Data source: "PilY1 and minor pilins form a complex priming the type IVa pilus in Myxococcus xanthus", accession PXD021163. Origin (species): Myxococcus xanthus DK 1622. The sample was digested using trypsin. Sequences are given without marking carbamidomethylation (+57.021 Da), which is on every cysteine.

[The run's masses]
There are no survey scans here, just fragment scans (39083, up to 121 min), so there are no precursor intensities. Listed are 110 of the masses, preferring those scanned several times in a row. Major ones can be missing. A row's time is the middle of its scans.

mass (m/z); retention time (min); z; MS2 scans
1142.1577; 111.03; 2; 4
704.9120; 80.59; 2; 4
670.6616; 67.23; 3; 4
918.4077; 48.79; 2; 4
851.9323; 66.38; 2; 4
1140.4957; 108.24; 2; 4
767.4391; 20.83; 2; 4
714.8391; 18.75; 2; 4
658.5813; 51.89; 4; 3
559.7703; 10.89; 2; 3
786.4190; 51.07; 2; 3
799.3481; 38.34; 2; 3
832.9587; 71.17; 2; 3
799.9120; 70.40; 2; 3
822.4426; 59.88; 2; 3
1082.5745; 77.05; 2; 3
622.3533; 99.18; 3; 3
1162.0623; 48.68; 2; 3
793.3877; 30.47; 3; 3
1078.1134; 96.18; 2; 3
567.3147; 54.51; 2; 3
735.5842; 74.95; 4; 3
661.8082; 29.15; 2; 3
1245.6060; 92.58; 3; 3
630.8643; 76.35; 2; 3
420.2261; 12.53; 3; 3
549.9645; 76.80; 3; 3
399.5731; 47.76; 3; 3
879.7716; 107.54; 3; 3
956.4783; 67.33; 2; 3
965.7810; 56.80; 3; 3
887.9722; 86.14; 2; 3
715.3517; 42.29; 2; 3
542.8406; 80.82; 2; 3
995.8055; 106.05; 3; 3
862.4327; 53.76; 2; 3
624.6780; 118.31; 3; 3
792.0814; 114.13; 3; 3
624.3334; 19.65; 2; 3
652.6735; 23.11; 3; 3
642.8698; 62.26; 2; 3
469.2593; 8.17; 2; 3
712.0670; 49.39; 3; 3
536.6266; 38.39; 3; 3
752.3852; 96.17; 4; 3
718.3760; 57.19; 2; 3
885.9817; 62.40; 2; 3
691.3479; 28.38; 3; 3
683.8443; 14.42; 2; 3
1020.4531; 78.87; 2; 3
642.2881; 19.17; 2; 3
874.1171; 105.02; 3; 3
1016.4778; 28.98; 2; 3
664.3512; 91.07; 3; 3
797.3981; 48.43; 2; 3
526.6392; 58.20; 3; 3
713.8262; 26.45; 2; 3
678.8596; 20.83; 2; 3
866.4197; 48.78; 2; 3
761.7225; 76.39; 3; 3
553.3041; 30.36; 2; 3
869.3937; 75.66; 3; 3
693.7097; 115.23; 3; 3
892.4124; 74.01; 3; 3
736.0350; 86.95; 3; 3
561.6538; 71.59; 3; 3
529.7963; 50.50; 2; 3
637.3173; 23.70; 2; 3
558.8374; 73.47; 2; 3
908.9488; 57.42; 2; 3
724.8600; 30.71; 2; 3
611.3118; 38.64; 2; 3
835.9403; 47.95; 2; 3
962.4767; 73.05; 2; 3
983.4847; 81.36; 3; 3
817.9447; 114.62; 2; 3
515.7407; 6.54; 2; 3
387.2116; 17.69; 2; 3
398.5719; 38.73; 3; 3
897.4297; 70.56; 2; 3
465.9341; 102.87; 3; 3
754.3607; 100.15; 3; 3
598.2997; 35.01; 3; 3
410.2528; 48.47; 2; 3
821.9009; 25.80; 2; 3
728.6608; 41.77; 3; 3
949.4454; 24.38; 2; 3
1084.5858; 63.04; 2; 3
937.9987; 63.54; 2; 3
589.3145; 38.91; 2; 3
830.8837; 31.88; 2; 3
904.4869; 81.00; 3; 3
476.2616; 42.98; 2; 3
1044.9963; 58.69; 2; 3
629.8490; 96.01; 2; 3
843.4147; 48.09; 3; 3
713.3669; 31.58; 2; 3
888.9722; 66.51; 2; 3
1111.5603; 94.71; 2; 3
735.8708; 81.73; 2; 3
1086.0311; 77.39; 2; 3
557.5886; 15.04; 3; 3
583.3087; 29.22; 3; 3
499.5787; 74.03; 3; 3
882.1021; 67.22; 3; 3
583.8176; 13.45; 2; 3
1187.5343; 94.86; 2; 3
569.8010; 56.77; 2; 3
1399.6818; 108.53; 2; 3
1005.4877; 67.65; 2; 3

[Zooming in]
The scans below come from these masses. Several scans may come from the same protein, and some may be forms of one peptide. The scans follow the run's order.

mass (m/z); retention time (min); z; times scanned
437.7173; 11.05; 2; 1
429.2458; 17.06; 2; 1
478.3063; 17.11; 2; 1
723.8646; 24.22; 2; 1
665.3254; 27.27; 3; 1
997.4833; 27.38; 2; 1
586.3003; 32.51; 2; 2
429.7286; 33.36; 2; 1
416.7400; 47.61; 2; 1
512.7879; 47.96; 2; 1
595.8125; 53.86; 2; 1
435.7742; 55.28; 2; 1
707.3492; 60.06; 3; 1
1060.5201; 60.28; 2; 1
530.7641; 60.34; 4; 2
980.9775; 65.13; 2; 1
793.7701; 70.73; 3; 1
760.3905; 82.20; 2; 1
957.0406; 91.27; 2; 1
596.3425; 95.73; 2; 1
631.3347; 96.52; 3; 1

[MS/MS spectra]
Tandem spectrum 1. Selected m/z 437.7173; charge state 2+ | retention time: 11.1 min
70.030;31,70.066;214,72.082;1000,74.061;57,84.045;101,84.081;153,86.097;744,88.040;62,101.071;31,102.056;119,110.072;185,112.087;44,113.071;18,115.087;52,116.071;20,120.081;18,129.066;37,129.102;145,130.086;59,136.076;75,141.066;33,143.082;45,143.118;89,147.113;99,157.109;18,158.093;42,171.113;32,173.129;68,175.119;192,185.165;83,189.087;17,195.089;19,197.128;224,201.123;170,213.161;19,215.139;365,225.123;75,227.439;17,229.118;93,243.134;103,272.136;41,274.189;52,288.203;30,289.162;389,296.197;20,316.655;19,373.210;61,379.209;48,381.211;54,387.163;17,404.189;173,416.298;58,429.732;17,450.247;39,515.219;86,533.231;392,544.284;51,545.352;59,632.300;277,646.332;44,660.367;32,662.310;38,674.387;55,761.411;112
Assignment: ELVEDNR (0.99)
From: Chaperone protein HscA homolog (hscA, Q1D2G2)
Fragment matches:
70.030;31 none,70.066;214 none,72.082;1000 immonium V,74.061;57 none,84.045;101 immonium E-H2O,84.081;153 none,86.097;744 immonium L/I,88.040;62 immonium D,101.071;31 none,102.056;119 a1,110.072;185 none,112.087;44 immonium R-NH3,113.071;18 none,115.087;52 none,116.071;20 none,120.081;18 none,129.066;37 none,129.102;145 none,130.086;59 none,136.076;75 none,141.066;33 none,143.082;45 none,143.118;89 none,147.113;99 none,157.109;18 y1-H2O,158.093;42 y1-NH3,171.113;32 none,173.129;68 none,175.119;192 y1,185.165;83 internal LV-CO,189.087;17 none,195.089;19 none,197.128;224 none,201.123;170 internal VE-CO,213.161;19 internal LV,215.139;365 a2,225.123;75 b2-H2O,227.439;17 none,229.118;93 internal VE,243.134;103 b2,272.136;41 y2-NH3,274.189;52 none,288.203;30 none,289.162;389 y2,296.197;20 none,316.655;19 y5++,373.210;61 none,379.209;48 none,381.211;54 none,387.163;17 y3-NH3,404.189;173 y3,416.298;58 none,429.732;17 none,450.247;39 none,515.219;86 y4-H2O,533.231;392 y4,544.284;51 none,545.352;59 none,632.300;277 y5,646.332;44 none,660.367;32 none,662.310;38 none,674.387;55 none,761.411;112 none

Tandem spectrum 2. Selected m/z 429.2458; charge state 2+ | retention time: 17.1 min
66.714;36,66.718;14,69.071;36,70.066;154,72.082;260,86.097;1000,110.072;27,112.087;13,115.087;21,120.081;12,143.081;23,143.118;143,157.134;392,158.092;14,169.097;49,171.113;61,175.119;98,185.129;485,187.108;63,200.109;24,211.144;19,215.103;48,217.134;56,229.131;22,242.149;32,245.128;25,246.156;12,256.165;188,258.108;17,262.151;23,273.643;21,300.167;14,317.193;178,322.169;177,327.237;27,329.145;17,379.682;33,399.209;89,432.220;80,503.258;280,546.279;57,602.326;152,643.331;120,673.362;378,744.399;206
Assignment: IAAVADAAR (0.99)
From: Large ribosomal subunit protein uL18 (rplR, Q1D759)
Fragment matches:
66.714;36 none,66.718;14 none,69.071;36 none,70.066;154 none,72.082;260 immonium V,86.097;1000 immonium L/I,110.072;27 none,112.087;13 immonium R-NH3,115.087;21 internal AA-CO,120.081;12 none,143.081;23 internal AA,143.118;143 internal AV-CO,157.134;392 a2,158.092;14 y1-NH3,169.097;49 none,171.113;61 internal AV,175.119;98 y1,185.129;485 b2,187.108;63 none,200.109;24 none,211.144;19 none,215.103;48 none,217.134;56 none,229.131;22 y2-NH3,242.149;32 internal AAV,245.128;25 none,246.156;12 y2,256.165;188 b3,258.108;17 internal ADA,262.151;23 none,273.643;21 none,300.167;14 y3-NH3,317.193;178 y3,322.169;177 none,327.237;27 none,329.145;17 internal ADAA,379.682;33 none,399.209;89 none,432.220;80 y4,503.258;280 y5,546.279;57 none,602.326;152 y6,643.331;120 none,673.362;378 y7,744.399;206 y8

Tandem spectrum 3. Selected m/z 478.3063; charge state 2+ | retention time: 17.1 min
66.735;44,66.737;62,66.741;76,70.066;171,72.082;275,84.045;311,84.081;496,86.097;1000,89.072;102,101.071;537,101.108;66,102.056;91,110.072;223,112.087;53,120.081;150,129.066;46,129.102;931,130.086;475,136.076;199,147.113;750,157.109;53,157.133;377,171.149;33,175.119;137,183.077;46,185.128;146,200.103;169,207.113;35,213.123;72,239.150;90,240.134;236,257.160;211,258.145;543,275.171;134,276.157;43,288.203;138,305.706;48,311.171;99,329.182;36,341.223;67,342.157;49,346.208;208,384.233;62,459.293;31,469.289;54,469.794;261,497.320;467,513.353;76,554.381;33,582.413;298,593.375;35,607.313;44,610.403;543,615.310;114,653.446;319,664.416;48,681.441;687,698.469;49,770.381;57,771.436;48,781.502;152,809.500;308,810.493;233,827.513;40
Assignment: RVGALIAQK (0.99)
From: Large ribosomal subunit protein uL18 (rplR, Q1D759)
Fragment matches:
66.735;44 none,66.737;62 none,66.741;76 none,70.066;171 none,72.082;275 immonium V,84.045;311 immonium Q-NH3,84.081;496 immonium K-NH3,86.097;1000 immonium L/I,89.072;102 none,101.071;537 immonium Q,101.108;66 immonium K,102.056;91 none,110.072;223 none,112.087;53 immonium R-NH3,120.081;150 none,129.066;46 internal GA,129.102;931 y1-H2O,130.086;475 y1-NH3,136.076;199 none,147.113;750 y1,157.109;53 none,157.133;377 internal AL-CO,171.149;33 none,175.119;137 none,183.077;46 none,185.128;146 internal AL,200.103;169 internal AQ,207.113;35 none,213.123;72 none,239.150;90 b2-NH3,240.134;236 none,257.160;211 y2-H2O,258.145;543 y2-NH3,275.171;134 y2,276.157;43 none,288.203;138 none,305.706;48 b6++,311.171;99 none,329.182;36 y3-NH3,341.223;67 b7++,342.157;49 none,346.208;208 y3,384.233;62 b4,459.293;31 y4,469.289;54 none,469.794;261 precursor-NH3++,497.320;467 b5,513.353;76 none,554.381;33 none,582.413;298 a6,593.375;35 b6-NH3,607.313;44 none,610.403;543 b6,615.310;114 none,653.446;319 a7,664.416;48 b7-NH3,681.441;687 b7,698.469;49 none,770.381;57 none,771.436;48 none,781.502;152 a8,809.500;308 b8,810.493;233 none,827.513;40 none

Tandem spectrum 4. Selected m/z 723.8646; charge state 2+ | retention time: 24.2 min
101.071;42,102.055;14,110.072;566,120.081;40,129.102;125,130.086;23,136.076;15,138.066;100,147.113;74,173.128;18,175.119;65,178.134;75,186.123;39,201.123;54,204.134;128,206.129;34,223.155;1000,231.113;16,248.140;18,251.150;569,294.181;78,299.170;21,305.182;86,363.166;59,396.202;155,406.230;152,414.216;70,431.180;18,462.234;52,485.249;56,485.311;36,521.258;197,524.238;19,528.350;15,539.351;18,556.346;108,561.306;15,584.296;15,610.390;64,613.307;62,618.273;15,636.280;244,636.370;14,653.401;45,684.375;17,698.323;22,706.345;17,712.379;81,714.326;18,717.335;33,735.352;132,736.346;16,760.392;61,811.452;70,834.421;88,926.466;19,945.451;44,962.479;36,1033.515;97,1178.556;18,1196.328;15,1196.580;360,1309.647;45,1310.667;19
Assignment: HIYAQVVDDTTGK (0.99)
From: Large ribosomal subunit protein uL18 (rplR, Q1D759)
Fragment matches:
101.071;42 immonium Q,102.055;14 none,110.072;566 immonium H,120.081;40 none,129.102;125 y1-H2O,130.086;23 y1-NH3,136.076;15 immonium Y,138.066;100 none,147.113;74 y1,173.128;18 none,175.119;65 none,178.134;75 none,186.123;39 y2-H2O,201.123;54 none,204.134;128 y2,206.129;34 none,223.155;1000 a2,231.113;16 none,248.140;18 none,251.150;569 b2,294.181;78 none,299.170;21 internal AQV,305.182;86 y3,363.166;59 internal YAQ,396.202;155 b3-H2O,406.230;152 y4,414.216;70 b3,431.180;18 internal VDDT,462.234;52 internal YAQV,485.249;56 b4,485.311;36 none,521.258;197 y5,524.238;19 none,528.350;15 none,539.351;18 none,556.346;108 none,561.306;15 none,584.296;15 none,610.390;64 none,613.307;62 b5,618.273;15 y6-H2O,636.280;244 y6,636.370;14 none,653.401;45 none,684.375;17 none,698.323;22 none,706.345;17 none,712.379;81 b6,714.326;18 none,717.335;33 y7-H2O,735.352;132 y7,736.346;16 none,760.392;61 none,811.452;70 b7,834.421;88 y8,926.466;19 b8,945.451;44 y9-NH3,962.479;36 y9,1033.515;97 y10,1178.556;18 y11-H2O,1196.328;15 none,1196.580;360 y11,1309.647;45 none,1310.667;19 none

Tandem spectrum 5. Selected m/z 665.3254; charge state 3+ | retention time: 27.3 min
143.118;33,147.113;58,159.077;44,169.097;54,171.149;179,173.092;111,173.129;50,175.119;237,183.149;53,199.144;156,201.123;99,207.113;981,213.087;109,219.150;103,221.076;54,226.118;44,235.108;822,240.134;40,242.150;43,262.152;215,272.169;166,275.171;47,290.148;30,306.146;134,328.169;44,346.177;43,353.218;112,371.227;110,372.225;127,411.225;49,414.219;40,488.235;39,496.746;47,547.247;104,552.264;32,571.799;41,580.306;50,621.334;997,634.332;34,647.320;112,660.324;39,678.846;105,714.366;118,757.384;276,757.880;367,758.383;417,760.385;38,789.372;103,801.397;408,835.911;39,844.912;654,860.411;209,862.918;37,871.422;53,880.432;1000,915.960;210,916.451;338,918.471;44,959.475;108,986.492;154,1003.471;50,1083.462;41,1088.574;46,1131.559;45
Assignment: YAASSSADVRPQLQEESR (0.99)
From: Tetratricopeptide repeat protein (MXAN_2619, Q1D935)
Fragment matches:
143.118;33 none,147.113;58 none,159.077;44 internal AS,169.097;54 none,171.149;179 none,173.092;111 none,173.129;50 none,175.119;237 y1,183.149;53 none,199.144;156 none,201.123;99 none,207.113;981 a2,213.087;109 none,219.150;103 none,221.076;54 none,226.118;44 internal PQ,235.108;822 b2,240.134;40 none,242.150;43 internal QL,262.152;215 y2,272.169;166 none,275.171;47 none,290.148;30 none,306.146;134 b3,328.169;44 none,346.177;43 none,353.218;112 none,371.227;110 none,372.225;127 none,411.225;49 none,414.219;40 none,488.235;39 none,496.746;47 none,547.247;104 none,552.264;32 none,571.799;41 y9++,580.306;50 none,621.334;997 y10++,634.332;34 none,647.320;112 none,660.324;39 none,678.846;105 y11++,714.366;118 y12++,757.384;276 none,757.880;367 y13++,758.383;417 y13++ iso1,760.385;38 none,789.372;103 none,801.397;408 y14++,835.911;39 y15-H2O++,844.912;654 y15++,860.411;209 none,862.918;37 none,871.422;53 y7-H2O,880.432;1000 y16++,915.960;210 none,916.451;338 none,918.471;44 none,959.475;108 none,986.492;154 y8,1003.471;50 none,1083.462;41 none,1088.574;46 none,1131.559;45 none

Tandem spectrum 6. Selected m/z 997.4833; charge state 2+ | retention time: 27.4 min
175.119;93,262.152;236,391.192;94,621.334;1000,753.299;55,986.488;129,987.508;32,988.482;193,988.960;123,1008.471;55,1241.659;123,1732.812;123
The same neutral mass as scan 5, in a different charge state and at about the same time. Recurring here: scan 5's y1, y2, y8 and y10++.
Assignment: YAASSSADVRPQLQEESR (0.90)
From: Tetratricopeptide repeat protein (MXAN_2619, Q1D935)
Fragment matches:
175.119;93 y1,262.152;236 y2,391.192;94 y3,621.334;1000 y10++,753.299;55 b8,986.488;129 y8,987.508;32 none,988.482;193 precursor-H2O++,988.960;123 precursor-NH3++,1008.471;55 b10,1241.659;123 y10,1732.812;123 b16

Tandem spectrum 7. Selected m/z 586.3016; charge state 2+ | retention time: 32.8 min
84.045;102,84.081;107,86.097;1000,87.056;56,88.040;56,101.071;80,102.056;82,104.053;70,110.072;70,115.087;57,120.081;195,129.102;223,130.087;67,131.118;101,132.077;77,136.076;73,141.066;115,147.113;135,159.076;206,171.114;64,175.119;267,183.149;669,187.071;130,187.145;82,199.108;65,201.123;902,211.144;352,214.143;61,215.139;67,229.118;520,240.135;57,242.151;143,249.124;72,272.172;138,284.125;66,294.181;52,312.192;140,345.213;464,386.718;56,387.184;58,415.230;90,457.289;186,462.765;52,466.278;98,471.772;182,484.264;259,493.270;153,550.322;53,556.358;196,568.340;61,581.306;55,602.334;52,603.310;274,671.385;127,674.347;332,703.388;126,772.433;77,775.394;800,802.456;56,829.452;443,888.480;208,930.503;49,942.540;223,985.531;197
Assignment: GEPLTAGEIER (0.99)
From: HTH-type transcriptional regulator (MXAN_3679, Q1D657)
Fragment matches:
84.045;102 immonium E-H2O,84.081;107 none,86.097;1000 immonium L/I,87.056;56 none,88.040;56 none,101.071;80 none,102.056;82 immonium E,104.053;70 none,110.072;70 none,115.087;57 none,120.081;195 none,129.102;223 none,130.087;67 none,131.118;101 none,132.077;77 none,136.076;73 none,141.066;115 none,147.113;135 none,159.076;206 a2,171.114;64 none,175.119;267 y1,183.149;669 none,187.071;130 b2,187.145;82 none,199.108;65 none,201.123;902 none,211.144;352 none,214.143;61 none,215.139;67 none,229.118;520 none,240.135;57 none,242.151;143 none,249.124;72 none,272.172;138 none,284.125;66 b3,294.181;52 internal PLT-H2O,312.192;140 internal PLT,345.213;464 none,386.718;56 none,387.184;58 none,415.230;90 none,457.289;186 none,462.765;52 none,466.278;98 none,471.772;182 none,484.264;259 y9-H2O++,493.270;153 y9++,550.322;53 none,556.358;196 none,568.340;61 none,581.306;55 none,602.334;52 none,603.310;274 y5,671.385;127 none,674.347;332 y6,703.388;126 none,772.433;77 none,775.394;800 y7,802.456;56 none,829.452;443 none,888.480;208 y8,930.503;49 none,942.540;223 none,985.531;197 y9

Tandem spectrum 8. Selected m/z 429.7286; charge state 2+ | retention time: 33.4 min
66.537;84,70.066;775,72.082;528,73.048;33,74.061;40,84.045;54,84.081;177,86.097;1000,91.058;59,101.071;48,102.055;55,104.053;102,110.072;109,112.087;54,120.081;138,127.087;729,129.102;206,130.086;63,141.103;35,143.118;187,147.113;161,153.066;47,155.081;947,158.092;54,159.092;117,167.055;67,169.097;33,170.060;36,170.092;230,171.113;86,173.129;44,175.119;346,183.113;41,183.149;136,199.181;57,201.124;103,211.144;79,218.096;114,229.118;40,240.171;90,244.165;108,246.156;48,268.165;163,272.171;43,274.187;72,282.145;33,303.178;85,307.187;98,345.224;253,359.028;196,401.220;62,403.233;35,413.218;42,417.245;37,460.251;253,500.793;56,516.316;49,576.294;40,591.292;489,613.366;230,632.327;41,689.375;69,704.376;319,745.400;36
Assignment: GPLMDVAR (0.99)
From: Extracellular protease domain protein (MXAN_6539, Q1CY62)
Fragment matches:
66.537;84 none,70.066;775 immonium P,72.082;528 immonium V,73.048;33 none,74.061;40 none,84.045;54 none,84.081;177 none,86.097;1000 immonium L/I,91.058;59 none,101.071;48 none,102.055;55 none,104.053;102 immonium M,110.072;109 none,112.087;54 immonium R-NH3,120.081;138 none,127.087;729 a2,129.102;206 none,130.086;63 none,141.103;35 none,143.118;187 internal VA-CO,147.113;161 none,153.066;47 none,155.081;947 b2,158.092;54 y1-NH3,159.092;117 none,167.055;67 none,169.097;33 none,170.060;36 none,170.092;230 none,171.113;86 internal VA,173.129;44 none,175.119;346 y1,183.113;41 none,183.149;136 internal PL-CO,199.181;57 none,201.124;103 none,211.144;79 internal PL,218.096;114 none,229.118;40 none,240.171;90 a3,244.165;108 none,246.156;48 y2,268.165;163 b3,272.171;43 none,274.187;72 none,282.145;33 none,303.178;85 none,307.187;98 none,345.224;253 y3,359.028;196 none,401.220;62 y7++,403.233;35 none,413.218;42 none,417.245;37 none,460.251;253 y4,500.793;56 none,516.316;49 none,576.294;40 none,591.292;489 y5,613.366;230 none,632.327;41 none,689.375;69 none,704.376;319 y6,745.400;36 none

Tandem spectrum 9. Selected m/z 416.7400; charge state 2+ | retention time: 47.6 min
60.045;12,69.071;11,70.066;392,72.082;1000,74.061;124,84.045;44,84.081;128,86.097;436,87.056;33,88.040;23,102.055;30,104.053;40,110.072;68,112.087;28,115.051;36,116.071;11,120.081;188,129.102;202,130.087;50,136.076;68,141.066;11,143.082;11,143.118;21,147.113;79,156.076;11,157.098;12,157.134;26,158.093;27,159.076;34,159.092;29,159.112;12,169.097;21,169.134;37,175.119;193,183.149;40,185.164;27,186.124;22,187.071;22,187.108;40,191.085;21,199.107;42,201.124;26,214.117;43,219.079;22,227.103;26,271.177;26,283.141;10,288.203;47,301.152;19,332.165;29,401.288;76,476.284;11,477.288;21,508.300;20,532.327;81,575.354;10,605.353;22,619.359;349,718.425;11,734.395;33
Assignment: GGVSMLLR (0.99)
From: HTH-type transcriptional regulator (MXAN_3679, Q1D657)
Fragment matches:
60.045;12 immonium S,69.071;11 none,70.066;392 none,72.082;1000 immonium V,74.061;124 none,84.045;44 none,84.081;128 none,86.097;436 immonium L/I,87.056;33 a2,88.040;23 none,102.055;30 none,104.053;40 immonium M,110.072;68 none,112.087;28 immonium R-NH3,115.051;36 b2,116.071;11 none,120.081;188 none,129.102;202 internal GV-CO,130.087;50 none,136.076;68 none,141.066;11 none,143.082;11 none,143.118;21 none,147.113;79 none,156.076;11 none,157.098;12 internal GV,157.134;26 none,158.093;27 y1-NH3,159.076;34 none,159.092;29 none,159.112;12 internal VS-CO,169.097;21 internal VS-H2O,169.134;37 none,175.119;193 y1,183.149;40 none,185.164;27 none,186.124;22 a3,187.071;22 none,187.108;40 internal VS,191.085;21 internal SM-CO,199.107;42 none,201.124;26 none,214.117;43 b3,219.079;22 internal SM,227.103;26 none,271.177;26 y2-NH3,283.141;10 b4-H2O,288.203;47 y2,301.152;19 b4,332.165;29 internal SML,401.288;76 y3,476.284;11 none,477.288;21 none,508.300;20 none,532.327;81 y4,575.354;10 none,605.353;22 none,619.359;349 y5,718.425;11 y6,734.395;33 none

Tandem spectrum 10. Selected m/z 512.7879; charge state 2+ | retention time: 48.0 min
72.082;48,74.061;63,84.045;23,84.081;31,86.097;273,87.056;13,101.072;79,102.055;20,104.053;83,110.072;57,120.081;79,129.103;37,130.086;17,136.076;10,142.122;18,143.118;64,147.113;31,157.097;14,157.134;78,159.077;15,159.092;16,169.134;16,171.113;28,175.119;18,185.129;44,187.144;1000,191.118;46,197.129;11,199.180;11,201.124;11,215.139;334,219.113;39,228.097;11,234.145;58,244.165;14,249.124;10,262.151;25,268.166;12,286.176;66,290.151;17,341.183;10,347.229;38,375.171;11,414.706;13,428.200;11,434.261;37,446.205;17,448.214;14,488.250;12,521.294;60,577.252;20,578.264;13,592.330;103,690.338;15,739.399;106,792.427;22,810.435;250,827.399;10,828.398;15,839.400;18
Assignment: TLAFASSLSK (0.99)
From: Large ribosomal subunit protein uL18 (rplR, Q1D759)
Fragment matches:
72.082;48 none,74.061;63 a1,84.045;23 none,84.081;31 immonium K-NH3,86.097;273 immonium L/I,87.056;13 none,101.072;79 none,102.055;20 none,104.053;83 none,110.072;57 none,120.081;79 immonium F,129.103;37 y1-H2O,130.086;17 y1-NH3,136.076;10 none,142.122;18 none,143.118;64 none,147.113;31 y1,157.097;14 none,157.134;78 internal LA-CO,159.077;15 internal AS,159.092;16 none,169.134;16 none,171.113;28 none,175.119;18 none,185.129;44 internal LA,187.144;1000 a2,191.118;46 internal AF-CO,197.129;11 b2-H2O,199.180;11 none,201.124;11 internal SL,215.139;334 b2,219.113;39 internal AF,228.097;11 none,234.145;58 y2,244.165;14 none,249.124;10 none,262.151;25 none,268.166;12 b3-H2O,286.176;66 b3,290.151;17 internal AFA,341.183;10 none,347.229;38 y3,375.171;11 none,414.706;13 none,428.200;11 none,434.261;37 y4,446.205;17 none,448.214;14 none,488.250;12 none,521.294;60 y5,577.252;20 none,578.264;13 none,592.330;103 y6,690.338;15 none,739.399;106 y7,792.427;22 y8-H2O,810.435;250 y8,827.399;10 none,828.398;15 none,839.400;18 none

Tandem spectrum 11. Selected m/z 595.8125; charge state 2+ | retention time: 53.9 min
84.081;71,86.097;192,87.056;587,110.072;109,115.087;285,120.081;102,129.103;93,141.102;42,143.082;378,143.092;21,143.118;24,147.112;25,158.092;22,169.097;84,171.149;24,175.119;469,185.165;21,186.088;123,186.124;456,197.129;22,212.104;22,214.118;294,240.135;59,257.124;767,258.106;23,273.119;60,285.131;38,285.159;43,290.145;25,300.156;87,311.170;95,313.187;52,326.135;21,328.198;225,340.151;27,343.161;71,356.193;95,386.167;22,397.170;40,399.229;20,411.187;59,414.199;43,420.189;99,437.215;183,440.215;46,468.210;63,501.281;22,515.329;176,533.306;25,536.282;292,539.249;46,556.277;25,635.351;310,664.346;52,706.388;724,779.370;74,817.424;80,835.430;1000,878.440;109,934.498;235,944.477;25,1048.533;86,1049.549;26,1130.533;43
Assignment: AANVEAVVFDR (0.99)
From: Large ribosomal subunit protein uL18 (rplR, Q1D759)
Fragment matches:
84.081;71 none,86.097;192 none,87.056;587 immonium N,110.072;109 none,115.087;285 a2,120.081;102 immonium F,129.103;93 none,141.102;42 none,143.082;378 b2,143.092;21 none,143.118;24 none,147.112;25 none,158.092;22 y1-NH3,169.097;84 none,171.149;24 none,175.119;469 y1,185.165;21 none,186.088;123 internal AN,186.124;456 internal NV-CO,197.129;22 none,212.104;22 none,214.118;294 internal NV,240.135;59 none,257.124;767 b3,258.106;23 none,273.119;60 y2-NH3,285.131;38 none,285.159;43 none,290.145;25 y2,300.156;87 internal VEA,311.170;95 none,313.187;52 none,326.135;21 none,328.198;225 a4,340.151;27 none,343.161;71 internal NVE,356.193;95 b4,386.167;22 none,397.170;40 none,399.229;20 none,411.187;59 none,414.199;43 internal ANVE,420.189;99 y3-NH3,437.215;183 y3,440.215;46 none,468.210;63 b5-NH3,501.281;22 none,515.329;176 none,533.306;25 none,536.282;292 y4,539.249;46 b6-NH3,556.277;25 b6,635.351;310 y5,664.346;52 none,706.388;724 y6,779.370;74 none,817.424;80 y7-H2O,835.430;1000 y7,878.440;109 none,934.498;235 y8,944.477;25 none,1048.533;86 y9,1049.549;26 none,1130.533;43 none

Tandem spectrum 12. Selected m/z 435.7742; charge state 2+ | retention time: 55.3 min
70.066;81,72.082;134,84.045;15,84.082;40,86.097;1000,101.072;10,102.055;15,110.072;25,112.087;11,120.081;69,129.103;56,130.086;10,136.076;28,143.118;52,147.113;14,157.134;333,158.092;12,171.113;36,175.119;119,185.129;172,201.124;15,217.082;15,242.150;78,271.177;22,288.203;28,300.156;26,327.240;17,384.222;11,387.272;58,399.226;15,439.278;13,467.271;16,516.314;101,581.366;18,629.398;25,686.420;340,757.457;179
Assignment: LAGLEVLR (0.99)
From: Chaperone protein HscA homolog (hscA, Q1D2G2)
Fragment matches:
70.066;81 none,72.082;134 immonium V,84.045;15 immonium E-H2O,84.082;40 none,86.097;1000 immonium L/I,101.072;10 none,102.055;15 immonium E,110.072;25 none,112.087;11 immonium R-NH3,120.081;69 none,129.103;56 none,130.086;10 none,136.076;28 none,143.118;52 internal GL-CO,147.113;14 none,157.134;333 a2,158.092;12 y1-NH3,171.113;36 internal GL,175.119;119 y1,185.129;172 b2,201.124;15 none,217.082;15 none,242.150;78 b3,271.177;22 y2-NH3,288.203;28 y2,300.156;26 internal GLE,327.240;17 none,384.222;11 none,387.272;58 y3,399.226;15 internal GLEV,439.278;13 none,467.271;16 none,516.314;101 y4,581.366;18 none,629.398;25 y5,686.420;340 y6,757.457;179 y7

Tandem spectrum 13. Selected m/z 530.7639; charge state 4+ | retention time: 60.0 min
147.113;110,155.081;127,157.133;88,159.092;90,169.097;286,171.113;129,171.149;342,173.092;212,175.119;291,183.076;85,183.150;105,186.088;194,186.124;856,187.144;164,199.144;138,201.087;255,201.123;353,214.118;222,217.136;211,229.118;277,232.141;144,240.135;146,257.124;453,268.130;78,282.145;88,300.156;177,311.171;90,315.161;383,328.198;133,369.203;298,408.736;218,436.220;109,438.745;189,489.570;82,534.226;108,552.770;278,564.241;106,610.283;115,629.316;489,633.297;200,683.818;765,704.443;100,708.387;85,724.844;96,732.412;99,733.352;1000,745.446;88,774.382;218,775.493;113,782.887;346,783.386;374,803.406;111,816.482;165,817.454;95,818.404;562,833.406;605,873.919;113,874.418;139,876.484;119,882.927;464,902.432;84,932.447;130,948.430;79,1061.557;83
Assignment: AANVEAVVFDRN(+0.98)GFPYHGR (0.99)
From: Large ribosomal subunit protein uL18 (rplR, Q1D759)
Fragment matches:
147.113;110 none,155.081;127 none,157.133;88 none,159.092;90 none,169.097;286 none,171.113;129 internal AV,171.149;342 internal VV-CO,173.092;212 internal EA-CO,175.119;291 y1,183.076;85 internal EA-H2O,183.150;105 none,186.088;194 internal AN,186.124;856 internal NV-CO,187.144;164 none,199.144;138 internal VV,201.087;255 internal EA,201.123;353 internal VE-CO,214.118;222 internal NV,217.136;211 none,229.118;277 internal VE,232.141;144 y2,240.135;146 none,257.124;453 b3,268.130;78 none,282.145;88 internal VEA-H2O,300.156;177 internal VEA,311.171;90 none,315.161;383 y5++,328.198;133 none,369.203;298 y3,408.736;218 none,436.220;109 none,438.745;189 none,489.570;82 none,534.226;108 none,552.770;278 y9++,564.241;106 none,610.283;115 y10++,629.316;489 y5,633.297;200 none,683.818;765 y11++,704.443;100 none,708.387;85 none,724.844;96 y12-NH3++,732.412;99 none,733.352;1000 y12++,745.446;88 none,774.382;218 none,775.493;113 none,782.887;346 y13++,783.386;374 y13++ iso1,803.406;111 none,816.482;165 none,817.454;95 none,818.404;562 y14++,833.406;605 y7,873.919;113 y15-H2O++,874.418;139 y15-NH3++,876.484;119 none,882.927;464 y15++,902.432;84 none,932.447;130 none,948.430;79 y8,1061.557;83 none

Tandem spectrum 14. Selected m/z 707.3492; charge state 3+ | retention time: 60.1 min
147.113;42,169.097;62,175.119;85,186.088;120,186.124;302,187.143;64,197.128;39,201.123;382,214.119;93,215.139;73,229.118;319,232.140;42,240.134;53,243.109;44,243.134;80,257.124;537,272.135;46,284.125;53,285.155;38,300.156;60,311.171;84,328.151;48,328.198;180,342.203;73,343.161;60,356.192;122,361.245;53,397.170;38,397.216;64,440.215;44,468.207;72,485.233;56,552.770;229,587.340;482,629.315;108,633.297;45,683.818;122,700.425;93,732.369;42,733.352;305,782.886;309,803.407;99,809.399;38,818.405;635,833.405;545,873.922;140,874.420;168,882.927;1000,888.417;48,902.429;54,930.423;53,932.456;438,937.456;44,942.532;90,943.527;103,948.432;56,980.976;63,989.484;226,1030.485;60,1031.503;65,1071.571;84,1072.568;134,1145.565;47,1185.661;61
Same neutral mass as scan 13, in a different charge state and at about the same time. The peaks in common include that scan's y7, y8, y9++, y11++, y12++, y13++, y14++ and y15++.
Assignment: AANVEAVVFDRN(+0.98)GFPYHGR (0.99)
From: Large ribosomal subunit protein uL18 (rplR, Q1D759)
Fragment matches:
147.113;42 none,169.097;62 none,175.119;85 y1,186.088;120 internal AN,186.124;302 internal NV-CO,187.143;64 none,197.128;39 none,201.123;382 internal VE-CO,214.119;93 internal NV,215.139;73 none,229.118;319 internal VE,232.140;42 y2,240.134;53 none,243.109;44 none,243.134;80 none,257.124;537 b3,272.135;46 internal DR,284.125;53 none,285.155;38 internal ANV,300.156;60 internal VEA,311.171;84 none,328.151;48 none,328.198;180 a4,342.203;73 none,343.161;60 internal NVE,356.192;122 b4,361.245;53 none,397.170;38 none,397.216;64 none,440.215;44 none,468.207;72 b5-NH3,485.233;56 b5,552.770;229 y9++,587.340;482 none,629.315;108 y5,633.297;45 none,683.818;122 y11++,700.425;93 none,732.369;42 none,733.352;305 y12++,782.886;309 y13++,803.407;99 none,809.399;38 y14-H2O++,818.405;635 y14++,833.405;545 y7,873.922;140 y15-H2O++,874.420;168 y15-NH3++,882.927;1000 y15++,888.417;48 none,902.429;54 none,930.423;53 none,932.456;438 y16++,937.456;44 none,942.532;90 none,943.527;103 none,948.432;56 y8,980.976;63 y17-NH3++,989.484;226 y17++,1030.485;60 none,1031.503;65 none,1071.571;84 none,1072.568;134 none,1145.565;47 none,1185.661;61 none

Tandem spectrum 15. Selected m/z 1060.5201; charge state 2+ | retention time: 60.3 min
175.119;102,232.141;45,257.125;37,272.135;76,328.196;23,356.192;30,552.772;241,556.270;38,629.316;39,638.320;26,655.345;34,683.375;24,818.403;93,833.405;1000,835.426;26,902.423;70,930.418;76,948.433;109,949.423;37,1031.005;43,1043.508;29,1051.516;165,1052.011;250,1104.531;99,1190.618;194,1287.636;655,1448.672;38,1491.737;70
The same neutral mass as scan 14, at another charge and at about the same time. The peaks in common include scan 14's b4, y1, y2, y5, y7, y8, y9++ and y14++.
Assignment: AANVEAVVFDRN(+0.98)GFPYHGR (0.99)
From: Large ribosomal subunit protein uL18 (rplR, Q1D759)
Fragment matches:
175.119;102 y1,232.141;45 y2,257.125;37 b3,272.135;76 internal DR,328.196;23 a4,356.192;30 b4,552.772;241 y9++,556.270;38 b6,629.316;39 y5,638.320;26 b7-NH3,655.345;34 b7,683.375;24 none,818.403;93 y14++,833.405;1000 y7,835.426;26 none,902.423;70 none,930.418;76 none,948.433;109 y8,949.423;37 none,1031.005;43 none,1043.508;29 none,1051.516;165 precursor-H2O++,1052.011;250 precursor-NH3++,1104.531;99 y9,1190.618;194 none,1287.636;655 b12,1448.672;38 y12-NH3,1491.737;70 b14

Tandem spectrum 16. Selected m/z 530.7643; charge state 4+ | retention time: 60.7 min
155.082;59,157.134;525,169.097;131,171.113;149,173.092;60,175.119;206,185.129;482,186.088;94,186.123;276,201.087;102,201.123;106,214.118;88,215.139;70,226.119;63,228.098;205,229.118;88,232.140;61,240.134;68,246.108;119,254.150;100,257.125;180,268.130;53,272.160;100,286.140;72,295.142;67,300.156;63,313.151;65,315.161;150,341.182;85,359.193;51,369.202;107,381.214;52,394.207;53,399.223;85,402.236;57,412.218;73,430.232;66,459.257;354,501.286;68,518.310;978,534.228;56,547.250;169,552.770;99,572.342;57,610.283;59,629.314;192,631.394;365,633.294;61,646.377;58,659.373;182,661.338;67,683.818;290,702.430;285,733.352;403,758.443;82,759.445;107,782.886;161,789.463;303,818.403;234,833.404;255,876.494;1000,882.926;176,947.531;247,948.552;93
The same precursor as scan 13. Recurring here: that scan's y7, y9++, y10++, y11++, y12++, y13++, y14++ and y15++.
Assignment: AANVEAVVFDRN(+0.98)GFPYHGR (0.98)
From: Large ribosomal subunit protein uL18 (rplR, Q1D759)
Fragment matches:
155.082;59 none,157.134;525 none,169.097;131 none,171.113;149 none,173.092;60 none,175.119;206 y1,185.129;482 none,186.088;94 none,186.123;276 none,201.087;102 none,201.123;106 none,214.118;88 none,215.139;70 none,226.119;63 none,228.098;205 none,229.118;88 none,232.140;61 y2,240.134;68 none,246.108;119 none,254.150;100 none,257.125;180 b3,268.130;53 none,272.160;100 none,286.140;72 none,295.142;67 none,300.156;63 internal VEA,313.151;65 none,315.161;150 y5++,341.182;85 none,359.193;51 none,369.202;107 y3,381.214;52 none,394.207;53 none,399.223;85 internal VEAV,402.236;57 none,412.218;73 none,430.232;66 none,459.257;354 none,501.286;68 none,518.310;978 none,534.228;56 internal FDRN(+0.98),547.250;169 none,552.770;99 y9++,572.342;57 none,610.283;59 y10++,629.314;192 y5,631.394;365 none,633.294;61 none,646.377;58 none,659.373;182 none,661.338;67 none,683.818;290 y11++,702.430;285 none,733.352;403 y12++,758.443;82 none,759.445;107 none,782.886;161 y13++,789.463;303 none,818.403;234 y14++,833.404;255 y7,876.494;1000 none,882.926;176 y15++,947.531;247 none,948.552;93 none

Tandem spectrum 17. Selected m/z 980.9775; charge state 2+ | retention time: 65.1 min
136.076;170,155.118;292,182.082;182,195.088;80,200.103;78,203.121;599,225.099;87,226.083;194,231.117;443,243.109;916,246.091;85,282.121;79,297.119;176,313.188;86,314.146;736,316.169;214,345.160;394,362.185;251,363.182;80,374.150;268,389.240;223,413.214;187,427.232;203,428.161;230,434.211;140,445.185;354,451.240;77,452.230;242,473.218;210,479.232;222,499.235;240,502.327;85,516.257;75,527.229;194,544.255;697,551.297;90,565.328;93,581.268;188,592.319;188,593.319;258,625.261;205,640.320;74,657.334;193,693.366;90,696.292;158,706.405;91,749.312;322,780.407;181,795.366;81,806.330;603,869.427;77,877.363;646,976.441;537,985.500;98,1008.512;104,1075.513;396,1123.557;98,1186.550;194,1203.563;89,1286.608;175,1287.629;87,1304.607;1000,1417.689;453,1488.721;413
Assignment: VMNQAITQVVAGHSVEDY (0.99)
From: Chaperone protein HscA homolog (hscA, Q1D2G2)
Fragment matches:
136.076;170 immonium Y,155.118;292 none,182.082;182 y1,195.088;80 internal GH,200.103;78 internal QA,203.121;599 a2,225.099;87 internal HS,226.083;194 none,231.117;443 b2,243.109;916 internal NQ,246.091;85 internal MN,282.121;79 internal GHS,297.119;176 none,313.188;86 internal QAI,314.146;736 internal NQA,316.169;214 none,345.160;394 b3,362.185;251 none,363.182;80 none,374.150;268 internal MNQ,389.240;223 none,413.214;187 none,427.232;203 internal NQAI,428.161;230 none,434.211;140 none,445.185;354 internal MNQA,451.240;77 none,452.230;242 none,473.218;210 b4,479.232;222 none,499.235;240 none,502.327;85 none,516.257;75 a5,527.229;194 b5-NH3,544.255;697 b5,551.297;90 none,565.328;93 none,581.268;188 none,592.319;188 none,593.319;258 none,625.261;205 none,640.320;74 b6-NH3,657.334;193 b6,693.366;90 none,696.292;158 none,706.405;91 none,749.312;322 y6,780.407;181 none,795.366;81 none,806.330;603 y7,869.427;77 b8-NH3,877.363;646 y8,976.441;537 y9,985.500;98 b9,1008.512;104 none,1075.513;396 y10,1123.557;98 none,1186.550;194 y11-NH3,1203.563;89 y11,1286.608;175 y12-H2O,1287.629;87 none,1304.607;1000 y12,1417.689;453 y13,1488.721;413 y14

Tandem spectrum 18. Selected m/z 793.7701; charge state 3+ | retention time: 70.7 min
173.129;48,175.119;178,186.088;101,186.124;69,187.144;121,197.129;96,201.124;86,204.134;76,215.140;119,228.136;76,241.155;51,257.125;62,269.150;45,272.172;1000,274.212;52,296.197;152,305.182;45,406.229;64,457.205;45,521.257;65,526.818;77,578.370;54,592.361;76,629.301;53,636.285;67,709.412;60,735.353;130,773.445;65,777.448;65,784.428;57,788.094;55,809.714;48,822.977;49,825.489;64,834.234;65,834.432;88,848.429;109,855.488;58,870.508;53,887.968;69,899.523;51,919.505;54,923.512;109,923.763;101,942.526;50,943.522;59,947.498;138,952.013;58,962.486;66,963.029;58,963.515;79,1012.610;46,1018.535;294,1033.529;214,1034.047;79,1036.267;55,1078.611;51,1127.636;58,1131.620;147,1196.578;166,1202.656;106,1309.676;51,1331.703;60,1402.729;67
Against scan 4, the neutral mass is about 932.57 Da heavier. The peaks in common include that scan's y3, y4, y5, y6, y7, y9, y10 and y11.
Assignment: LTVYKSLKHIYAQVVDDTTGK (0.99)
From: Large ribosomal subunit protein uL18 (rplR, Q1D759)
Fragment matches:
173.129;48 none,175.119;178 none,186.088;101 none,186.124;69 y2-H2O,187.144;121 a2,197.129;96 b2-H2O,201.124;86 none,204.134;76 y2,215.140;119 b2,228.136;76 none,241.155;51 none,257.125;62 none,269.150;45 none,272.172;1000 none,274.212;52 none,296.197;152 b3-H2O,305.182;45 y3,406.229;64 y4,457.205;45 none,521.257;65 y5,526.818;77 b9-H2O++,578.370;54 none,592.361;76 b10++,629.301;53 none,636.285;67 y6,709.412;60 b12++,735.353;130 y7,773.445;65 b13++,777.448;65 none,784.428;57 none,788.094;55 precursor-NH3+++,809.714;48 none,822.977;49 b14++,825.489;64 none,834.234;65 none,834.432;88 none,848.429;109 none,855.488;58 none,870.508;53 none,887.968;69 y16++,899.523;51 none,919.505;54 none,923.512;109 none,923.763;101 none,942.526;50 none,943.522;59 none,947.498;138 none,952.013;58 y17++,962.486;66 y9,963.029;58 none,963.515;79 none,1012.610;46 none,1018.535;294 none,1033.529;214 y10,1034.047;79 none,1036.267;55 none,1078.611;51 none,1127.636;58 none,1131.620;147 none,1196.578;166 y11,1202.656;106 none,1309.676;51 y12,1331.703;60 none,1402.729;67 none
Likely co-fragmented peptide: GQAEAIAVNLEVMSR, 2+, precursor 794.41. Ions: y1 175.119, b2 186.088, b3 257.125, b5 457.205, y7 848.429, y8 947.498, y9 1018.535, y10 1131.620, y11 1202.656, y12 1331.703, y13 1402.729

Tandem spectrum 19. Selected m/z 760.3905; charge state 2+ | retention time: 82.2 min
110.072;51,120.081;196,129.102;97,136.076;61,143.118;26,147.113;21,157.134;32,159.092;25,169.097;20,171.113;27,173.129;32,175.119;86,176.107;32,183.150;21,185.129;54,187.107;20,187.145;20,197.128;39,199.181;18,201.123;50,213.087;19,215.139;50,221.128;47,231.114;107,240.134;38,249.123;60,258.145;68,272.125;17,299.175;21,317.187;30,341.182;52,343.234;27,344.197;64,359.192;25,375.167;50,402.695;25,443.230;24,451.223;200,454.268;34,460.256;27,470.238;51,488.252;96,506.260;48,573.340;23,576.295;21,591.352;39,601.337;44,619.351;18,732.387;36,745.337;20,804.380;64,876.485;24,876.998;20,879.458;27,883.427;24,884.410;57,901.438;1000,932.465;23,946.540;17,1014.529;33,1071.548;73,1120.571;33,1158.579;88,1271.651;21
Assignment: FTLSGIPPMAAGMAR (0.99)
From: Chaperone protein HscA homolog (hscA, Q1D2G2)
Fragment matches:
110.072;51 none,120.081;196 immonium F,129.102;97 none,136.076;61 none,143.118;26 internal GI-CO,147.113;21 none,157.134;32 none,159.092;25 none,169.097;20 none,171.113;27 internal GI,173.129;32 internal LS-CO,175.119;86 y1,176.107;32 none,183.150;21 none,185.129;54 none,187.107;20 none,187.145;20 internal TL-CO,197.128;39 internal TL-H2O,199.181;18 none,201.123;50 internal LS,213.087;19 none,215.139;50 internal TL,221.128;47 a2,231.114;107 b2-H2O,240.134;38 internal LSG-H2O,249.123;60 b2,258.145;68 internal LSG,272.125;17 none,299.175;21 none,317.187;30 none,341.182;52 none,343.234;27 none,344.197;64 b3-H2O,359.192;25 internal TLSG,375.167;50 none,402.695;25 y8++,443.230;24 none,451.223;200 y9++,454.268;34 none,460.256;27 none,470.238;51 none,488.252;96 b5-H2O,506.260;48 b5,573.340;23 none,576.295;21 y6,591.352;39 a6,601.337;44 b6-H2O,619.351;18 b6,732.387;36 none,745.337;20 none,804.380;64 y8,876.485;24 none,876.998;20 none,879.458;27 none,883.427;24 none,884.410;57 y9-NH3,901.438;1000 y9,932.465;23 none,946.540;17 none,1014.529;33 y10,1071.548;73 y11,1120.571;33 none,1158.579;88 y12,1271.651;21 y13

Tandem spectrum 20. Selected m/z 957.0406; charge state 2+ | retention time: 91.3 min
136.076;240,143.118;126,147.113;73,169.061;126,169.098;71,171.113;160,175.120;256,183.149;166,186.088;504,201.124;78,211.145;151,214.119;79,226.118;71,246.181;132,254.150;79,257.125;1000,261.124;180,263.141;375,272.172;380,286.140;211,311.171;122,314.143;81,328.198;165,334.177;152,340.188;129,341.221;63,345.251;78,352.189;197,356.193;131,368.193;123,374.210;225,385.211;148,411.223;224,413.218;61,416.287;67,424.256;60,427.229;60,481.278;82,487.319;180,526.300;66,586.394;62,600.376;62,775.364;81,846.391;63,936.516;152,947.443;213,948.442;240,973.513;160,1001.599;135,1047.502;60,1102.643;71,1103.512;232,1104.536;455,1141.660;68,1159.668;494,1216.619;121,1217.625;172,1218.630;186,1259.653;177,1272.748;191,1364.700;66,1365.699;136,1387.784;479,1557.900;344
Assignment: GQAVGIDLGTTNSLVAAVVK (0.99)
From: Chaperone protein HscA homolog (hscA, Q1D2G2)
Fragment matches:
136.076;240 none,143.118;126 none,147.113;73 y1,169.061;126 b2-NH3,169.098;71 none,171.113;160 none,175.120;256 none,183.149;166 none,186.088;504 b2,201.124;78 none,211.145;151 none,214.119;79 none,226.118;71 none,246.181;132 y2,254.150;79 none,257.125;1000 b3,261.124;180 none,263.141;375 none,272.172;380 none,286.140;211 internal GID,311.171;122 none,314.143;81 none,328.198;165 a4,334.177;152 none,340.188;129 none,341.221;63 internal AVGI,345.251;78 y3,352.189;197 none,356.193;131 b4,368.193;123 none,374.210;225 none,385.211;148 internal VGID,411.223;224 none,413.218;61 b5,416.287;67 y4,424.256;60 none,427.229;60 none,481.278;82 none,487.319;180 y5,526.300;66 b6,586.394;62 y6,600.376;62 none,775.364;81 none,846.391;63 none,936.516;152 none,947.443;213 none,948.442;240 none,973.513;160 none,1001.599;135 y10,1047.502;60 none,1102.643;71 y11,1103.512;232 none,1104.536;455 none,1141.660;68 y12-H2O,1159.668;494 y12,1216.619;121 none,1217.625;172 none,1218.630;186 none,1259.653;177 none,1272.748;191 y13,1364.700;66 none,1365.699;136 none,1387.784;479 y14,1557.900;344 y16

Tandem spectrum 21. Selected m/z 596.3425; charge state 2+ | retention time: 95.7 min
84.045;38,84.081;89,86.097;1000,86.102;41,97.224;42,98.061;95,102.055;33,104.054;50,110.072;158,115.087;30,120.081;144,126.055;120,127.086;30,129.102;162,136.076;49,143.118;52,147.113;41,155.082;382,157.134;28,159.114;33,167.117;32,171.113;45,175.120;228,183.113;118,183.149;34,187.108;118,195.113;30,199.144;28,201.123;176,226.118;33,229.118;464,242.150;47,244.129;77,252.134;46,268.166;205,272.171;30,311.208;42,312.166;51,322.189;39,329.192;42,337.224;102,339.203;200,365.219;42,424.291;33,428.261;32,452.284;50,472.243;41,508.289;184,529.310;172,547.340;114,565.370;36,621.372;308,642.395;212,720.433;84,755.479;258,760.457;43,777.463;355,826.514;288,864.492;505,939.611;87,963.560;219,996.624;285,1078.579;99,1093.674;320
Assignment: LDVSGVLSVFR (0.99)
From: HTH-type transcriptional regulator (MXAN_3679, Q1D657)
Fragment matches:
84.045;38 none,84.081;89 none,86.097;1000 immonium L/I,86.102;41 none,97.224;42 none,98.061;95 none,102.055;33 none,104.054;50 none,110.072;158 none,115.087;30 none,120.081;144 immonium F,126.055;120 none,127.086;30 none,129.102;162 none,136.076;49 none,143.118;52 none,147.113;41 none,155.082;382 none,157.134;28 none,159.114;33 internal VS-CO,167.117;32 none,171.113;45 none,175.120;228 y1,183.113;118 none,183.149;34 none,187.108;118 internal VS,195.113;30 none,199.144;28 none,201.123;176 a2,226.118;33 internal VSG-H2O,229.118;464 b2,242.150;47 none,244.129;77 internal VSG,252.134;46 none,268.166;205 none,272.171;30 none,311.208;42 none,312.166;51 none,322.189;39 y2,329.192;42 none,337.224;102 none,339.203;200 none,365.219;42 none,424.291;33 none,428.261;32 none,452.284;50 none,472.243;41 b5,508.289;184 y4,529.310;172 none,547.340;114 none,565.370;36 none,621.372;308 y5,642.395;212 none,720.433;84 y6,755.479;258 none,760.457;43 none,777.463;355 y7,826.514;288 none,864.492;505 y8,939.611;87 none,963.560;219 y9,996.624;285 none,1078.579;99 y10,1093.674;320 none

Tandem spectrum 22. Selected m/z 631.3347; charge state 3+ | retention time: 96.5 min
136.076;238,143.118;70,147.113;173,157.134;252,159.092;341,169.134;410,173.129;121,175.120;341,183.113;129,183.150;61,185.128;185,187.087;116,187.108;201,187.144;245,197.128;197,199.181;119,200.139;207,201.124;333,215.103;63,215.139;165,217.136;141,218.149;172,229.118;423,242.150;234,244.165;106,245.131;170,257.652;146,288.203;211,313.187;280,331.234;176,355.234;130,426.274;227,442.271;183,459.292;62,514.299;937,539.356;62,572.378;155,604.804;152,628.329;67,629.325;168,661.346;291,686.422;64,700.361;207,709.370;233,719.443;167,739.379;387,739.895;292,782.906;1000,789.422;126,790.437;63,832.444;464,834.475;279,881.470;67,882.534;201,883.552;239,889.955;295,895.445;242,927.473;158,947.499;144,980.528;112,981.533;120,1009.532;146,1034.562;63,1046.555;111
Assignment: LDVSGVLSVFRDEATGAR (0.90)
From: HTH-type transcriptional regulator (MXAN_3679, Q1D657)
Fragment matches:
136.076;238 none,143.118;70 none,147.113;173 none,157.134;252 none,159.092;341 none,169.134;410 none,173.129;121 none,175.120;341 y1,183.113;129 none,183.150;61 none,185.128;185 none,187.087;116 none,187.108;201 none,187.144;245 none,197.128;197 none,199.181;119 none,200.139;207 none,201.124;333 a2,215.103;63 none,215.139;165 none,217.136;141 none,218.149;172 none,229.118;423 b2,242.150;234 none,244.165;106 none,245.131;170 none,257.652;146 none,288.203;211 none,313.187;280 none,331.234;176 none,355.234;130 none,426.274;227 none,442.271;183 none,459.292;62 none,514.299;937 none,539.356;62 none,572.378;155 none,604.804;152 y11++,628.329;67 none,629.325;168 none,661.346;291 y12++,686.422;64 none,700.361;207 b13-H2O++,709.370;233 b13++,719.443;167 none,739.379;387 none,739.895;292 none,782.906;1000 y15++,789.422;126 none,790.437;63 none,832.444;464 y16++,834.475;279 none,881.470;67 none,882.534;201 none,883.552;239 none,889.955;295 y17++,895.445;242 none,927.473;158 none,947.499;144 none,980.528;112 none,981.533;120 none,1009.532;146 none,1034.562;63 none,1046.555;111 none
Likely co-fragmented peptide: ALQLLQPLGQVHTVDVLADPEIR, 4+, precursor 632.11. Ions: b2 185.128, y2 288.203, b3 313.187, b4 426.274, y4 514.299, b5 539.356, y5 629.325

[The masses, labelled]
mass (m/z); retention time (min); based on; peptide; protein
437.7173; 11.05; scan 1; ELVEDNR; hscA
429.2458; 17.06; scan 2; IAAVADAAR; rplR
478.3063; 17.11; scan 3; RVGALIAQK; rplR
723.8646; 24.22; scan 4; HIYAQVVDDTTGK; rplR
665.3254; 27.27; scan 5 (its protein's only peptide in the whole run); YAASSSADVRPQLQEESR; Tetratricopeptide repeat protein (Q1D935) (rests on one peptide)
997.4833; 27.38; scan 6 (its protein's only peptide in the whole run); YAASSSADVRPQLQEESR; Tetratricopeptide repeat protein (Q1D935) (rests on one peptide)
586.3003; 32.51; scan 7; GEPLTAGEIER; HTH-type transcriptional regulator (Q1D657)
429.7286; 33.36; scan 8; GPLMDVAR; Extracellular protease domain protein (Q1CY62)
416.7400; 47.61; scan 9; GGVSMLLR; HTH-type transcriptional regulator (Q1D657)
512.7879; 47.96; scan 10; TLAFASSLSK; rplR
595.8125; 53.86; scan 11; AANVEAVVFDR; rplR
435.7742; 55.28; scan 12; LAGLEVLR; hscA
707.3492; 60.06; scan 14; AANVEAVVFDRN(+0.98)GFPYHGR; rplR
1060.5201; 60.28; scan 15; AANVEAVVFDRN(+0.98)GFPYHGR; rplR
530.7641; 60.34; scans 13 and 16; AANVEAVVFDRN(+0.98)GFPYHGR; rplR
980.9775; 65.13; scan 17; VMNQAITQVVAGHSVEDY; hscA
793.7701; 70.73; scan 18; LTVYKSLKHIYAQVVDDTTGK; rplR
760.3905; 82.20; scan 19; FTLSGIPPMAAGMAR; hscA
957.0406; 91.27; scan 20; GQAVGIDLGTTNSLVAAVVK; hscA
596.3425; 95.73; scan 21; LDVSGVLSVFR; HTH-type transcriptional regulator (Q1D657)
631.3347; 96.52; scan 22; LDVSGVLSVFRDEATGAR; HTH-type transcriptional regulator (Q1D657)

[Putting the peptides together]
- Scans 1, 12, 17, 19 and 20: 5 peptides of Chaperone protein HscA homolog (hscA, Q1D2G2). These scans cover residues 17-36, 173-180, 442-448, 453-467 and 598-615 of its 615 residues.
- Scans 2, 3, 4, 10, 11, 13, 14, 15, 16 and 18: 7 peptides of Large ribosomal subunit protein uL18 (rplR, Q1D759). These scans cover residues 28-58, 74-82 and 85-112 of its 118 residues.
- Scans 7, 9, 21 and 22: 4 peptides of HTH-type transcriptional regulator (MXAN_3679, Q1D657). These scans cover residues 59-69, 76-83 and 177-194 of its 198 residues.